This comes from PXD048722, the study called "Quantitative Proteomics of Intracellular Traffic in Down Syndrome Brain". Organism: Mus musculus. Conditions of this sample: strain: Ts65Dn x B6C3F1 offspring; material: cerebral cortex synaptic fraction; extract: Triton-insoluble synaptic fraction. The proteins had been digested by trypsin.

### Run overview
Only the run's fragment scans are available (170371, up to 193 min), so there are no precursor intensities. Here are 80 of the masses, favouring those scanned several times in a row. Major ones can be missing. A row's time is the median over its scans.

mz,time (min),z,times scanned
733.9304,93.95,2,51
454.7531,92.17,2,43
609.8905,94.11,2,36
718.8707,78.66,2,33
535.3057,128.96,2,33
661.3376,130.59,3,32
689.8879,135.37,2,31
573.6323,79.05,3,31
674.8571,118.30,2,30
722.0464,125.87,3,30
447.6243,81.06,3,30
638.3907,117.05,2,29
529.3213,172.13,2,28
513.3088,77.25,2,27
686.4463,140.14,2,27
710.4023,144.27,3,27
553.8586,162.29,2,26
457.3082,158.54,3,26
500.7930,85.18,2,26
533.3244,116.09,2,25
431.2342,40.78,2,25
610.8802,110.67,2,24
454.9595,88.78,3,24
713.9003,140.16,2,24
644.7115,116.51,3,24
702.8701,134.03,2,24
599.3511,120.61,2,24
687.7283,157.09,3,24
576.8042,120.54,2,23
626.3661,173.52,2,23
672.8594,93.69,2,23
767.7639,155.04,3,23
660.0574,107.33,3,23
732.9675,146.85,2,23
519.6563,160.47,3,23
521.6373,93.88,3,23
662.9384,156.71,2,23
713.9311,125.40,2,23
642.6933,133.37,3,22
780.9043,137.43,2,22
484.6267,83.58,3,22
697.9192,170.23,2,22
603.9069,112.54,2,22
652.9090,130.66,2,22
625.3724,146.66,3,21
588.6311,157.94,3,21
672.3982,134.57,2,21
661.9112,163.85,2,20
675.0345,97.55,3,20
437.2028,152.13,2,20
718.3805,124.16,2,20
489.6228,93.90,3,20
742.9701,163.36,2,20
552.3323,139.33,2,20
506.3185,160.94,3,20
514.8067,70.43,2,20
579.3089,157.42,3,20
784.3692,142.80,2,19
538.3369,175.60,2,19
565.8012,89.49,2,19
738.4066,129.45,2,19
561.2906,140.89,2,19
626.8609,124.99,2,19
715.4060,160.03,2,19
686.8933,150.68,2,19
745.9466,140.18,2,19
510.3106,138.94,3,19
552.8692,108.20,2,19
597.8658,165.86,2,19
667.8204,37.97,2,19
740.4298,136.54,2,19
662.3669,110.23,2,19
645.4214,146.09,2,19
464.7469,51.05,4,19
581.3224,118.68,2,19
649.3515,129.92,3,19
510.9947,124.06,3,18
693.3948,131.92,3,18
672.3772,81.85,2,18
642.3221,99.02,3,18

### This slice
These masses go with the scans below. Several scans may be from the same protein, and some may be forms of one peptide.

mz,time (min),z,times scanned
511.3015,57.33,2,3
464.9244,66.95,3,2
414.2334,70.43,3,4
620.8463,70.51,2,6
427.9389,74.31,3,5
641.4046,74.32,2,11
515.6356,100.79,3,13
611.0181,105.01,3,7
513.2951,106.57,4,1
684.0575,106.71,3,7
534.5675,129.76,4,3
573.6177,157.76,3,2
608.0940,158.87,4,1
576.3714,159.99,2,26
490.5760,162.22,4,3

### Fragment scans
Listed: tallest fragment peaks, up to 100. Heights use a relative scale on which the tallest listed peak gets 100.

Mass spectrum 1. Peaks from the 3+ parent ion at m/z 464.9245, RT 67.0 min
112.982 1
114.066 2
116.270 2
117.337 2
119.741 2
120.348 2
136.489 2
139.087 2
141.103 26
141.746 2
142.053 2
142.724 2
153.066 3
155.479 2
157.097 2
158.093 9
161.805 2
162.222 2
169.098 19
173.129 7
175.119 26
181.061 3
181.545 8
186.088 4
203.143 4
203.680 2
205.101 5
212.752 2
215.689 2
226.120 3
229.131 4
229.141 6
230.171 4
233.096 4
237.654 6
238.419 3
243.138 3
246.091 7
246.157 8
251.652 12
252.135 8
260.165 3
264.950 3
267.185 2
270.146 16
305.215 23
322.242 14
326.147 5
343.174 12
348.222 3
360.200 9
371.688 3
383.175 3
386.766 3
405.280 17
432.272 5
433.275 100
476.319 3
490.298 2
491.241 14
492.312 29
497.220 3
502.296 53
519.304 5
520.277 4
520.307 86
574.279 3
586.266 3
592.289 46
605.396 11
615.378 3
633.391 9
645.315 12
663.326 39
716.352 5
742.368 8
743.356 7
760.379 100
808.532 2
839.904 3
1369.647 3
Top hit: (tmtpro)-QSIPATMNAR (99%)
Source protein: Tenascin-R (Tnr, Q8BYI9)
Annotation: int. PA-CO (141.10), y1-NH3 (158.09), int. PA (169.10), y1 (175.12), int. NA (186.09), int. TM-CO (205.10), y2-NH3 (229.13), int. TM (233.10), int. MN (246.09), y2 (246.16), int. PAT-H2O (252.14), int. PAT (270.15), tag ion (305.22), y3-NH3 (343.17), y3 (360.20), y7-H2O(2+) (371.69), a1 (405.28), b1 (433.28), y4 (491.24), a2 (492.31), b2-H2O (502.30), b2 (520.31), y5-H2O (574.28), int. PATMNA (586.27), y5 (592.29), a3 (605.40), b3-H2O (615.38), b3 (633.39), y6-H2O (645.32), y6 (663.33), y7-H2O (742.37), y7-NH3 (743.36), y7 (760.38)

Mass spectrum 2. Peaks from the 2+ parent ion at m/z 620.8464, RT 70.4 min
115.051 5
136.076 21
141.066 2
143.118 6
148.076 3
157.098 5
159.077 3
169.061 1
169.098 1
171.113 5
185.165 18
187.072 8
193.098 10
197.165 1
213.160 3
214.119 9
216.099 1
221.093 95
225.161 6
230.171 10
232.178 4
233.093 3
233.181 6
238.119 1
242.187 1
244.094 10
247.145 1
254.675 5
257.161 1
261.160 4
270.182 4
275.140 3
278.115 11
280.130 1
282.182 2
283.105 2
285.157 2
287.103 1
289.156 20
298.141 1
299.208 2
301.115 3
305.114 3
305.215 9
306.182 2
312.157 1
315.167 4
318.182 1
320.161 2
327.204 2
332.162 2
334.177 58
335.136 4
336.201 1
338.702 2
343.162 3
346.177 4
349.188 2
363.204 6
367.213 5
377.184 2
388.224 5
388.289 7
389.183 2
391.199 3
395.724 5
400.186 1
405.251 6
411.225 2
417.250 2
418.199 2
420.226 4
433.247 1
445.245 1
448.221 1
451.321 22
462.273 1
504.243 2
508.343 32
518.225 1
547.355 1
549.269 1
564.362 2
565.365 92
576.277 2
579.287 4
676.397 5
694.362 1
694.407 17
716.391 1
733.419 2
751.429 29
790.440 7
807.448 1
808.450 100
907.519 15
Top hit: YGLVGGEGGK(tmtpro) (99%)
Source protein: Tenascin-R (Tnr, Q8BYI9)
Annotation: int. GG (115.05), immonium Y (136.08), int. GL-CO (143.12), int. VG (157.10), int. GE-CO (159.08), int. GE-H2O (169.06), int. GL (171.11), int. LV-CO (185.17), int. GE (187.07), a2 (193.10), int. LV (213.16), int. VGG (214.12), b2 (221.09), int. GGE (244.09), int. GLV (270.18), int. GGEG (301.12), tag ion (305.22), a3 (306.18), int. GLVG (327.20), b3 (334.18), int. VGGE (343.16), y5-H2O(2+) (367.21), y6-H2O(2+) (395.72), a4 (405.25), b4 (433.25), y1 (451.32), y2 (508.34), y3-H2O (547.36), y3 (565.37), y4-H2O (676.40), y4 (694.41), y5-H2O (733.42), y5 (751.43), y6-H2O (790.44), y6 (808.45), y7 (907.52)

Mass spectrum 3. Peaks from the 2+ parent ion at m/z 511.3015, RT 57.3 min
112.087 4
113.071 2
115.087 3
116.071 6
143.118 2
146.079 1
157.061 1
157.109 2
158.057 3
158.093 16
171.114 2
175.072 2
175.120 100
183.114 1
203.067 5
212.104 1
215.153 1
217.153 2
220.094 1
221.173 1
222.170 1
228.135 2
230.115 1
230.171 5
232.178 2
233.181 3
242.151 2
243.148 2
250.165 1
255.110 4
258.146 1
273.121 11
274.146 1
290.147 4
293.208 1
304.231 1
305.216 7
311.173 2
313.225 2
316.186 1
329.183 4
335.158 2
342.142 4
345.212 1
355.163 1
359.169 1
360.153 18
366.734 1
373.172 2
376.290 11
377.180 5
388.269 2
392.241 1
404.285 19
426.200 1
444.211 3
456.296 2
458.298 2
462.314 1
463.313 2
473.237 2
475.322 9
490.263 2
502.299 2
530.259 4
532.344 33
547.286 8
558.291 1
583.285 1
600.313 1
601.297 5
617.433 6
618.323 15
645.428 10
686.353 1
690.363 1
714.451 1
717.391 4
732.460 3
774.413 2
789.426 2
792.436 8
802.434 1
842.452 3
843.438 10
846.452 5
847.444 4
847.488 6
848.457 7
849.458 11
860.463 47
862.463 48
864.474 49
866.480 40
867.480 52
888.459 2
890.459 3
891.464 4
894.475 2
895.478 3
Top hit: (tmtpro)-VAGISDR (99%)
Source protein: Tenascin-R (Tnr, Q8BYI9)
Annotation: immonium R-NH3 (112.09), int. GI-CO (143.12), y1-H2O (157.11), y1-NH3 (158.09), int. GI (171.11), int. SD-CO (175.07), y1 (175.12), int. SD (203.07), int. AGI (242.15), int. GIS (258.15), y2-NH3 (273.12), y5(2+) (274.15), y2 (290.15), tag ion (305.22), int. AGIS (329.18), y3-H2O (359.17), y3-NH3 (360.15), int. GISD (373.17), a1 (376.29), y3 (377.18), b1 (404.29), y4-NH3 (473.24), b2 (475.32), y4 (490.26), precursor-H2O(2+) (502.30), y5-NH3 (530.26), b3 (532.34), y5 (547.29), y6-H2O (600.31), y6-NH3 (601.30), a4 (617.43), y6 (618.32), b4 (645.43), b5-H2O (714.45), b5 (732.46), b6 (847.49)

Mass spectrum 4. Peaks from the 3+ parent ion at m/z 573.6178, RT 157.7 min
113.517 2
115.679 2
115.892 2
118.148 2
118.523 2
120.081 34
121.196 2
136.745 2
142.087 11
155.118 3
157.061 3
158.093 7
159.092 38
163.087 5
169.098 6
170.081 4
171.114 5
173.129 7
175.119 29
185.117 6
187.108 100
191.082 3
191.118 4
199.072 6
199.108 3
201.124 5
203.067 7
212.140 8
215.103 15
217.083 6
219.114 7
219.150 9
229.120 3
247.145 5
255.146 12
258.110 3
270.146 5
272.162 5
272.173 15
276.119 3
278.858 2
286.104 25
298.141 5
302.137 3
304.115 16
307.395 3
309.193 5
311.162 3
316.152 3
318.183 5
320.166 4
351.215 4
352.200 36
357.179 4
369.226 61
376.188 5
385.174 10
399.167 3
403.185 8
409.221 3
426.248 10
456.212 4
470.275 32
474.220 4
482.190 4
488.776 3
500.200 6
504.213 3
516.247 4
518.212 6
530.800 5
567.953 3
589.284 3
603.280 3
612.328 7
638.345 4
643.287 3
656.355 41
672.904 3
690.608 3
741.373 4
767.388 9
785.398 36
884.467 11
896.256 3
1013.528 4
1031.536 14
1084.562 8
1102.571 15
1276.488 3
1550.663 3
Top hit: DVSDTVAFVEWTPPR (98%)
Source protein: Tenascin-R (Tnr, Q8BYI9)
Annotation: immonium F (120.08), y1-NH3 (158.09), immonium W (159.09), int. VA (171.11), int. TV-CO (173.13), y1 (175.12), y3(2+) (185.12), a2 (187.11), int. AF-CO (191.12), int. DT-H2O (199.07), int. TP (199.11), int. TV (201.12), int. SD (203.07), b2 (215.10), int. DT (217.08), int. AF (219.11), int. FV-CO (219.15), int. VE (229.12), int. FV (247.15), y2-NH3 (255.15), int. TVA (272.16), y2 (272.17), int. SDT-H2O (286.10), int. DTV-H2O (298.14), b3 (302.14), int. SDT (304.12), int. DTV (316.15), int. VAF (318.18), y5-NH3(2+) (320.17), y3-H2O (351.22), y3-NH3 (352.20), y3 (369.23), int. FVE (376.19), int. VSDT (403.19), y4 (470.28), b5-H2O (500.20), int. VEWT (516.25), b5 (518.21), y5-H2O (638.35), y5 (656.36), y6-H2O (767.39), y6 (785.40), y7 (884.47), y8-H2O (1013.53), y8 (1031.54), y9-H2O (1084.56), y9 (1102.57)

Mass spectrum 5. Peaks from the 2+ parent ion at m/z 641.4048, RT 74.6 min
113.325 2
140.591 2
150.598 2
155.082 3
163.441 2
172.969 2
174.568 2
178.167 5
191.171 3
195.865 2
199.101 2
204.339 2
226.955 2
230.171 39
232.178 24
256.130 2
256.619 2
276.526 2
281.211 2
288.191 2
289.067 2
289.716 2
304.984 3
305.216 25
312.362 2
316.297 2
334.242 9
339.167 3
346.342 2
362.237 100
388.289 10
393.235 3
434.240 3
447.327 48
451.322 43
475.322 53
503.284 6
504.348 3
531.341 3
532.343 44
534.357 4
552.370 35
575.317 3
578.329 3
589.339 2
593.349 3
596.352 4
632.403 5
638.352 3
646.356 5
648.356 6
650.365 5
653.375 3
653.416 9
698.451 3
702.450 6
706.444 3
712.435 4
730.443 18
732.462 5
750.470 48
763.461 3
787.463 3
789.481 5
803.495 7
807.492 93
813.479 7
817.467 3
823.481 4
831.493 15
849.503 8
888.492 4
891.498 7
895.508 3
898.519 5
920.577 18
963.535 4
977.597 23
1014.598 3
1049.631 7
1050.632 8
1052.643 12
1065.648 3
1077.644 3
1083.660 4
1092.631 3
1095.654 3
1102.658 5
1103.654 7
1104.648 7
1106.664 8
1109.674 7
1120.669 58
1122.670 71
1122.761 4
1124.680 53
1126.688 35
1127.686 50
Top hit: (tmtpro)-GIGPTTK(tmtpro) (99%)
Source protein: Tenascin-R (Tnr, Q8BYI9)
Annotation: int. GP (155.08), int. GPT (256.13), tag ion (305.22), a1 (334.24), b1 (362.24), a2 (447.33), y1 (451.32), b2 (475.32), a3 (504.35), b3 (532.34), y2-H2O (534.36), y2 (552.37), precursor-H2O(2+) (632.40), y3 (653.42), a5 (702.45), b5-H2O (712.44), b5 (730.44), y4-H2O (732.46), y4 (750.47), y5-H2O (789.48), a6 (803.50), y5 (807.49), b6-H2O (813.48), b6 (831.49), y6 (920.58)

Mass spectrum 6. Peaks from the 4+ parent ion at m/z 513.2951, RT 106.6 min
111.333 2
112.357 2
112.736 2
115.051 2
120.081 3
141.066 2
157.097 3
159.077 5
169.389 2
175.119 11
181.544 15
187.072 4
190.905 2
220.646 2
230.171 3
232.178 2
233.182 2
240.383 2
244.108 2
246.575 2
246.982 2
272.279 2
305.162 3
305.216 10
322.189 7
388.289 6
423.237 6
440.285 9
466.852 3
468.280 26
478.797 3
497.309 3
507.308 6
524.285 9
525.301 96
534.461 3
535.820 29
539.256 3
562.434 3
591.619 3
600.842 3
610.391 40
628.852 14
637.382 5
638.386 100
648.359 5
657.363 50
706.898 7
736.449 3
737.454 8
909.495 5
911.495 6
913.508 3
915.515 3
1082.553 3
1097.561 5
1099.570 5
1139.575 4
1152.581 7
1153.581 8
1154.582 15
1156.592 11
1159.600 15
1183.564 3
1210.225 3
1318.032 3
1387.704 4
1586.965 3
Top hit: (tmtpro)-YGLVGGEGGK(tmtpro)TTFR (99%)
Source protein: Tenascin-R (Tnr, Q8BYI9)
Annotation: int. GG (115.05), immonium F (120.08), int. VG (157.10), int. GE-CO (159.08), y1 (175.12), int. GE (187.07), y2-NH3 (305.16), tag ion (305.22), y2 (322.19), y3 (423.24), a1 (440.29), b1 (468.28), y5(2+) (478.80), a2 (497.31), y6(2+) (507.31), y4 (524.29), b2 (525.30), y7(2+) (535.82), a3 (610.39), y9(2+) (628.85), b3 (638.39), y10-H2O(2+) (648.36), y10(2+) (657.36), y11(2+) (706.90), b4 (737.45)

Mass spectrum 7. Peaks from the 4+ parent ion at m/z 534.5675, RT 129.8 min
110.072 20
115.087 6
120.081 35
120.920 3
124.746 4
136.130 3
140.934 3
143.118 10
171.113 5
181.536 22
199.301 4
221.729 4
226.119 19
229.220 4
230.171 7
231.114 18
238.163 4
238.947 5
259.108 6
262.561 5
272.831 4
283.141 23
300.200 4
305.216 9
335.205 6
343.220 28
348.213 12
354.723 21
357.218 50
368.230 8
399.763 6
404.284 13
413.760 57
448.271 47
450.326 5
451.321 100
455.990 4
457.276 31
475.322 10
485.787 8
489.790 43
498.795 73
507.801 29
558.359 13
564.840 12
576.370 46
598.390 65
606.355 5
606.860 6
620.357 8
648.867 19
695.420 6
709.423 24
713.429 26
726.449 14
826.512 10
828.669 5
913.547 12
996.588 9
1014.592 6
Top hit: (tmtpro)-VATHLSTPQGLQFK(tmtpro) (99%)
Source protein: Tenascin-R (Tnr, Q8BYI9)
Annotation: immonium H (110.07), immonium F (120.08), int. GL-CO (143.12), int. GL (171.11), int. PQ (226.12), int. PQG (283.14), tag ion (305.22), b4-H2O(2+) (348.21), b4(2+) (357.22), b1 (404.28), b5(2+) (413.76), b6-H2O(2+) (448.27), y1 (451.32), b6(2+) (457.28), b2 (475.32), b7-H2O(2+) (498.80), b7(2+) (507.80), b3-H2O (558.36), b3 (576.37), y2 (598.39), b9(2+) (620.36), b10(2+) (648.87), b4-H2O (695.42), y3-NH3 (709.42), b4 (713.43), y3 (726.45), b5 (826.51), b6 (913.55), b7-H2O (996.59), b7 (1014.59)

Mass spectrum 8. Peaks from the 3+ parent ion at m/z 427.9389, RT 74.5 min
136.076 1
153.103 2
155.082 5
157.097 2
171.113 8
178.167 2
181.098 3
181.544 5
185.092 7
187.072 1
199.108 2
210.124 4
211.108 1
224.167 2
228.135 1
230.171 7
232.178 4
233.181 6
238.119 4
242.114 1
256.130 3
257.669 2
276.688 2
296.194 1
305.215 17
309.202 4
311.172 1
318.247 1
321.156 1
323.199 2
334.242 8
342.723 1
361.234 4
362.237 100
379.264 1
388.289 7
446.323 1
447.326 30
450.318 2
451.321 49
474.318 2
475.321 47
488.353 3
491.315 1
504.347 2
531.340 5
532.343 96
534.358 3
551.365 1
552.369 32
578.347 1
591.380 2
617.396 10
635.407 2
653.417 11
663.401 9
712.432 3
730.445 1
Same neutral mass as scan 5, in a different charge state and at about the same time. The peaks in common include that scan's b1, b2, b3, b5, y1, y2 and y3.
Top hit: (tmtpro)-GIGPTTK(tmtpro) (99%)
Source protein: Tenascin-R (Tnr, Q8BYI9)
Annotation: int. GP (155.08), int. IG (171.11), int. PT-H2O (181.10), int. PT (199.11), int. GPT-H2O (238.12), int. GPT (256.13), y2(2+) (276.69), tag ion (305.22), a1 (334.24), b1 (362.24), a2 (447.33), y1 (451.32), b2 (475.32), a3 (504.35), b3 (532.34), y2-H2O (534.36), y2 (552.37), y3-H2O (635.41), y3 (653.42), b5-H2O (712.43), b5 (730.45)

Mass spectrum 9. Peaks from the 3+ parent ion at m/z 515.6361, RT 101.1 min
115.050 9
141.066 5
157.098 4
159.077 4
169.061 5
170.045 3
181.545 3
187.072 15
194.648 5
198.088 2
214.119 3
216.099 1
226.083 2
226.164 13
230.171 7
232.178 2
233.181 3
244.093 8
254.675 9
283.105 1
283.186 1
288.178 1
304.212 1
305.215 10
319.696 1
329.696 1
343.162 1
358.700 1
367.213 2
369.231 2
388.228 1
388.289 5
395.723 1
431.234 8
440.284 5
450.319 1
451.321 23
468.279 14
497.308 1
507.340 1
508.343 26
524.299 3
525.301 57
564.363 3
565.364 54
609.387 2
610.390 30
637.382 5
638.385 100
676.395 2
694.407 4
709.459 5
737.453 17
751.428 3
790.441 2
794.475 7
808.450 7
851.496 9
Compared with scan 2, this peptide measures about 304.21 Da heavier. Recurring here: scan 2's y1, y2, y3, y4, y5 and y6. Shifted by that mass: that scan's b2 to 525.30, b3 to 638.39, b4 to 737.45.
Top hit: (tmtpro)-YGLVGGEGGK(tmtpro) (99%)
Source protein: Tenascin-R (Tnr, Q8BYI9)
Annotation: int. GG (115.05), int. VG (157.10), int. GE-CO (159.08), int. GE-H2O (169.06), int. GE (187.07), int. VGG (214.12), int. GGE-H2O (226.08), y1(2+) (226.16), int. GGE (244.09), y2(2+) (254.68), y3(2+) (283.19), tag ion (305.22), int. VGGE (343.16), y5-H2O(2+) (367.21), y6-H2O(2+) (395.72), a1 (440.28), y1 (451.32), b1 (468.28), a2 (497.31), y2 (508.34), b2 (525.30), y3 (565.36), a3 (610.39), b3 (638.39), y4-H2O (676.40), y4 (694.41), a4 (709.46), b4 (737.45), y5 (751.43), y6-H2O (790.44), b5 (794.48), y6 (808.45), b6 (851.50)

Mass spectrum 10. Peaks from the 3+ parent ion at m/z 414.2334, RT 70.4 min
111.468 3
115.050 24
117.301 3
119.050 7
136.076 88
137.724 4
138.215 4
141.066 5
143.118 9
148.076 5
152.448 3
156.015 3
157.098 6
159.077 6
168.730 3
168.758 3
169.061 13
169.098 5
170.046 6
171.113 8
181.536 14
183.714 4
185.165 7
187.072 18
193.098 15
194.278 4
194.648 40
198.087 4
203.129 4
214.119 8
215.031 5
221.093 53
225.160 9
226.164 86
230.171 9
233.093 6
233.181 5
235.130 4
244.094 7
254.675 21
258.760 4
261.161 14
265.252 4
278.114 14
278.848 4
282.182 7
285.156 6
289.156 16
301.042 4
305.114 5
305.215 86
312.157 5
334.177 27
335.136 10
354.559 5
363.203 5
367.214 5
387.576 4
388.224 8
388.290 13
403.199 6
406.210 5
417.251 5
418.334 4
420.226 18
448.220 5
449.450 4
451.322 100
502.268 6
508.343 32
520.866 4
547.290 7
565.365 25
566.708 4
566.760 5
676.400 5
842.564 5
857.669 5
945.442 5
Same neutral mass as scan 2, at another charge and at about the same time. Shared peaks include that scan's b2, b3, y1, y2 and y3.
Top hit: YGLVGGEGGK(tmtpro) (98%)
Source protein: Tenascin-R (Tnr, Q8BYI9)
Annotation: int. GG (115.05), immonium Y (136.08), int. GL-CO (143.12), int. VG (157.10), int. GE-CO (159.08), int. GE-H2O (169.06), int. GL (171.11), int. GE (187.07), a2 (193.10), int. VGG (214.12), b2 (221.09), y1(2+) (226.16), int. GGE (244.09), y2(2+) (254.68), tag ion (305.22), b3 (334.18), y5-H2O(2+) (367.21), y1 (451.32), y2 (508.34), b6 (547.29), y3 (565.37), y4-H2O (676.40)

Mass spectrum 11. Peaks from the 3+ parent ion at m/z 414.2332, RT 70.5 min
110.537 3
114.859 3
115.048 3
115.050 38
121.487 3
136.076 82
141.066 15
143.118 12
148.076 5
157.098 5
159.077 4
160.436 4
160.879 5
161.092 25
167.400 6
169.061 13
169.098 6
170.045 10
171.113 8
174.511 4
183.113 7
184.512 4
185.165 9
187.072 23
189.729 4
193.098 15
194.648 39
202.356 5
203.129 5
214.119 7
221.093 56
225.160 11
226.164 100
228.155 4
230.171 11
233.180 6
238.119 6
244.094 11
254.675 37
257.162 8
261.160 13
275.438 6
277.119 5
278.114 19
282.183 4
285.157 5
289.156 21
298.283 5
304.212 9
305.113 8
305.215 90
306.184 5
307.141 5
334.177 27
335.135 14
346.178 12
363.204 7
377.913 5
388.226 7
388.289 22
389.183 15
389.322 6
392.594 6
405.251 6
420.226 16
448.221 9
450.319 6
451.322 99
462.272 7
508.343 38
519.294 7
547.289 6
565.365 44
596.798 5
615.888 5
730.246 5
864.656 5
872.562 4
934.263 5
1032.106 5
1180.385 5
The same neutral mass as scan 2, in a different charge state and at about the same time. Recurring here: that scan's b2, b3, y1, y2 and y3.
Top hit: YGLVGGEGGK(tmtpro) (98%)
Source protein: Tenascin-R (Tnr, Q8BYI9)
Annotation: int. GG (115.05), immonium Y (136.08), int. GL-CO (143.12), int. VG (157.10), int. GE-CO (159.08), int. GE-H2O (169.06), int. GL (171.11), int. GE (187.07), a2 (193.10), int. VGG (214.12), b2 (221.09), y1(2+) (226.16), int. GGE (244.09), y2(2+) (254.68), tag ion (305.22), a3 (306.18), b3 (334.18), y1 (451.32), y2 (508.34), a6 (519.29), b6 (547.29), y3 (565.37)

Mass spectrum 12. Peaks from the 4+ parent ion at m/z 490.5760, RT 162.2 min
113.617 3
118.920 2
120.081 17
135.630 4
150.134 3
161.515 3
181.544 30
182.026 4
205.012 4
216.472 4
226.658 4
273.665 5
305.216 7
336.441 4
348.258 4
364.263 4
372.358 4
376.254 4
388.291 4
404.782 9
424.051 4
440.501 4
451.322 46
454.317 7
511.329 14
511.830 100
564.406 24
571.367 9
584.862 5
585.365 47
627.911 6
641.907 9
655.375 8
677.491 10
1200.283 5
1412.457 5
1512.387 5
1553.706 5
Top hit: (tmtpro)-AK(tmtpro)VDFILLK(tmtpro) (99%)
Source protein: Tenascin-R (Tnr, Q8BYI9)
Annotation: immonium F (120.08), tag ion (305.22), a1 (348.26), b1 (376.25), b2(2+) (404.78), y1 (451.32), b3(2+) (454.32), b4(2+) (511.83), y2 (564.41), b5(2+) (585.37), b6(2+) (641.91), y3 (677.49)

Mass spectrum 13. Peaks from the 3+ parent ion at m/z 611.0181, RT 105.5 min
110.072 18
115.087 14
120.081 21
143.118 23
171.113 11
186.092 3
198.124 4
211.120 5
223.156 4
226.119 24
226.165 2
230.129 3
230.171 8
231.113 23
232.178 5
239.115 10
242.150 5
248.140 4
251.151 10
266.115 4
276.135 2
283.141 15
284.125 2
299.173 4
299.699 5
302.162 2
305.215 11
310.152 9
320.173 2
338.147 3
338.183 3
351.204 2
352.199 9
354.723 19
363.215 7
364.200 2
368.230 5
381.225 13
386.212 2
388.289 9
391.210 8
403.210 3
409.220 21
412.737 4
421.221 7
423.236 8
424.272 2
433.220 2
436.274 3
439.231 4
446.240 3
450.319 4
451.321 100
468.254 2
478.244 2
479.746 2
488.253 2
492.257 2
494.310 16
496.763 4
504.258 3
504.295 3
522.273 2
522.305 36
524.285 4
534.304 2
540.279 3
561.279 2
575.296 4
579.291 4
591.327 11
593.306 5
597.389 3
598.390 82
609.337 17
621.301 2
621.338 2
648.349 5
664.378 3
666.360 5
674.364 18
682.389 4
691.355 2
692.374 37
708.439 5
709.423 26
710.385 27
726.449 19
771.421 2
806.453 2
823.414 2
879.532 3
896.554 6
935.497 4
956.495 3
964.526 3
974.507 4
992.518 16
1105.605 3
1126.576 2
Relative to scan 7, the neutral mass is about 304.21 Da lighter. The peaks in common include scan 7's y1, y2 and y3. Shifted by that mass: that scan's b2 to 171.11, b4 to 409.22, b5 to 522.31, b6 to 609.34, b7 to 710.39.
Top hit: VATHLSTPQGLQFK(tmtpro) (99%)
Source protein: Tenascin-R (Tnr, Q8BYI9)
Annotation: immonium H (110.07), immonium F (120.08), a2 (143.12), b2 (171.11), int. PQ-CO (198.12), int. TH-CO (211.12), int. HL-CO (223.16), int. PQ (226.12), y1(2+) (226.17), int. TH (239.12), int. LQ (242.15), int. QF-CO (248.14), int. HL (251.15), int. QF (276.14), int. PQG (283.14), int. QGL (299.17), y2(2+) (299.70), tag ion (305.22), int. ATH (310.15), int. HLS-H2O (320.17), int. HLS (338.18), int. THL (352.20), a4 (381.23), b4-H2O (391.21), b4 (409.22), int. ATHL (423.24), int. THLS (439.23), int. GLQF (446.24), y1 (451.32), b9(2+) (468.25), b10-NH3(2+) (488.25), a5 (494.31), b10(2+) (496.76), b5-H2O (504.30), b5 (522.31), int. PQGLQ (524.29), b6-H2O (591.33), y2 (598.39), b6 (609.34), a7 (682.39), b7-H2O (692.37), y3-H2O (708.44), y3-NH3 (709.42), b7 (710.39), y3 (726.45), y5-NH3 (879.53), y5 (896.55), b9 (935.50), a10 (964.53), b10-H2O (974.51), b10 (992.52), b11 (1105.61)

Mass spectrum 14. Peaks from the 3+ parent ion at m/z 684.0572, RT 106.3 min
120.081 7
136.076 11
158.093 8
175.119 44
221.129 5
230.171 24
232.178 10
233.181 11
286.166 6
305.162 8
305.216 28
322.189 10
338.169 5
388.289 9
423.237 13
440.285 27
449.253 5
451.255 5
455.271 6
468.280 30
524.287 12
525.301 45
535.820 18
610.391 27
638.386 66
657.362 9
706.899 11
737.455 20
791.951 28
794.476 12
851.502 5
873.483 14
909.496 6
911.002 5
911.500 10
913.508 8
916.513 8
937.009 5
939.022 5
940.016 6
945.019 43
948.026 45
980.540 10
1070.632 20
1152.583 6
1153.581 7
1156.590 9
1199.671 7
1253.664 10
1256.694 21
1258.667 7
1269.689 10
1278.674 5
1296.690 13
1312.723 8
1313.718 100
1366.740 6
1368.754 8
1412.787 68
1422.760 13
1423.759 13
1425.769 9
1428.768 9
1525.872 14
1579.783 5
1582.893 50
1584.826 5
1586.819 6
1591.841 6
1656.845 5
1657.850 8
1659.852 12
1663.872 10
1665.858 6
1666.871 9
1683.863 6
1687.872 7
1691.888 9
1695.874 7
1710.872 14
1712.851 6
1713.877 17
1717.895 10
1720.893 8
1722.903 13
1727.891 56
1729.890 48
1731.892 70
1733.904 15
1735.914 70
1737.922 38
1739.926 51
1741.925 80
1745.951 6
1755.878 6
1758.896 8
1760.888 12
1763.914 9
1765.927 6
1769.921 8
The same neutral mass as scan 6, in a different charge state and at about the same time. Shared peaks include that scan's b4, y1, y2, y3, y4, y7(2+), y10(2+) and y11(2+).
Top hit: (tmtpro)-YGLVGGEGGK(tmtpro)TTFR (99%)
Source protein: Tenascin-R (Tnr, Q8BYI9)
Annotation: immonium F (120.08), immonium Y (136.08), y1-NH3 (158.09), y1 (175.12), y2-NH3 (305.16), tag ion (305.22), y2 (322.19), y3 (423.24), a1 (440.29), b1 (468.28), y4 (524.29), b2 (525.30), y7(2+) (535.82), a3 (610.39), b3 (638.39), y10(2+) (657.36), y11(2+) (706.90), b4 (737.46), y13(2+) (791.95), b5 (794.48), b6 (851.50), b7 (980.54), y7 (1070.63), y8 (1199.67), y9 (1256.69), y10-NH3 (1296.69), y10 (1313.72), y11 (1412.79), y12 (1525.87), y13 (1582.89)

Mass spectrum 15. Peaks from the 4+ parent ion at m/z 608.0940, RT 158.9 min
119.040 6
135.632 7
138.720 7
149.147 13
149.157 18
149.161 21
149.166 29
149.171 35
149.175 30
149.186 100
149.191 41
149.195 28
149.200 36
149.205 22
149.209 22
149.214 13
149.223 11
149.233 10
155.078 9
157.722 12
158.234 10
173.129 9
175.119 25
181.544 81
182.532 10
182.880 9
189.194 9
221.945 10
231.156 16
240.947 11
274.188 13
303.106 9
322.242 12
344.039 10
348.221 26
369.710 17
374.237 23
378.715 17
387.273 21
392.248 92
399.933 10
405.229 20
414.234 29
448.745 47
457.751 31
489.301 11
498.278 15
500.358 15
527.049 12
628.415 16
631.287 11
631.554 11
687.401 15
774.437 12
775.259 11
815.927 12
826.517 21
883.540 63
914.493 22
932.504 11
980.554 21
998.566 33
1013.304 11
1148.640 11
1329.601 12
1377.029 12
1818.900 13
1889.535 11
Top hit: (tmtpro)-SPPTSASVSTVIDGPTQILVR (99%)
Source protein: Tenascin-R (Tnr, Q8BYI9)
Annotation: y1 (175.12), y2 (274.19), y3 (387.27), b1 (392.25), b2 (489.30), y4 (500.36), y5 (628.42), b4 (687.40), b5 (774.44), y7 (826.52), y8 (883.54), b7-H2O (914.49), b7 (932.50), y9-H2O (980.55), y9 (998.57)

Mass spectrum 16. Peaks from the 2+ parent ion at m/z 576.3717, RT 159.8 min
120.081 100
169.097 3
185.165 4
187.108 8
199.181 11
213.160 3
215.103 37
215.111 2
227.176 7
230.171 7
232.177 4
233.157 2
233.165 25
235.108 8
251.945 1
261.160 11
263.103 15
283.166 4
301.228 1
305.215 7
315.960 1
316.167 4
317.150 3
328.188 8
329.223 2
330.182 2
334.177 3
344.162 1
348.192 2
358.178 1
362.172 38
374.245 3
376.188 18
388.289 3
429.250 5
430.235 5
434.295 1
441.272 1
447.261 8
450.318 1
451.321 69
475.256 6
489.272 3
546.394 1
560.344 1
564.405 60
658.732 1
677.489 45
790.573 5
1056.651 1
Against scan 12, the neutral mass is about 807.55 Da lighter. Shared peaks include that scan's y1, y2 and y3.
Top hit: VDFILLK(tmtpro) (95%)
Source protein: Tenascin-R (Tnr, Q8BYI9) (or a close relative)
Annotation: immonium F (120.08), a2 (187.11), int. IL-CO (199.18), b2 (215.10), int. IL (227.18), int. FI-CO (233.17), int. DF-CO (235.11), int. FI (261.16), int. DF (263.10), tag ion (305.22), a3 (334.18), b3-H2O (344.16), b3 (362.17), int. FIL (374.25), int. DFI (376.19), y1-NH3 (434.30), a4 (447.26), y1 (451.32), b4 (475.26), int. DFIL (489.27), y2-H2O (546.39), y2 (564.41), y3 (677.49), y4 (790.57)

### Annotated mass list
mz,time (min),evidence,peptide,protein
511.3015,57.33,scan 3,(tmtpro)-VAGISDR,Tnr
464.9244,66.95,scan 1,(tmtpro)-QSIPATMNAR,Tnr
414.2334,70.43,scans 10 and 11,YGLVGGEGGK(tmtpro),Tnr
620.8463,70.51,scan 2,YGLVGGEGGK(tmtpro),Tnr
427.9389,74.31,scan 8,(tmtpro)-GIGPTTK(tmtpro),Tnr
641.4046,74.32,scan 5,(tmtpro)-GIGPTTK(tmtpro),Tnr
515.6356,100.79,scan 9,(tmtpro)-YGLVGGEGGK(tmtpro),Tnr
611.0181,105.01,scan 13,VATHLSTPQGLQFK(tmtpro),Tnr
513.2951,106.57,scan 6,(tmtpro)-YGLVGGEGGK(tmtpro)TTFR,Tnr
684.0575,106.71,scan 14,(tmtpro)-YGLVGGEGGK(tmtpro)TTFR,Tnr
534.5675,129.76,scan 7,(tmtpro)-VATHLSTPQGLQFK(tmtpro),Tnr
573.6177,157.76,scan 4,DVSDTVAFVEWTPPR,Tnr
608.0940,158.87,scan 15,(tmtpro)-SPPTSASVSTVIDGPTQILVR,Tnr
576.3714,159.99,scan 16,VDFILLK(tmtpro),Tnr (or a close relative)
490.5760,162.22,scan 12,(tmtpro)-AK(tmtpro)VDFILLK(tmtpro),Tnr

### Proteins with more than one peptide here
- Scans 1, 2, 3, 4, 5, 6, 7, 8, 9, 10, 11, 12, 13, 14, 15 and 16: 10 peptides of Tenascin-R (Tnr, Q8BYI9). These scans cover residues 334-340, 411-424, 493-551, 644-650 and 674-683 of its 1358 residues. 1 of the peptides could also come from a close relative.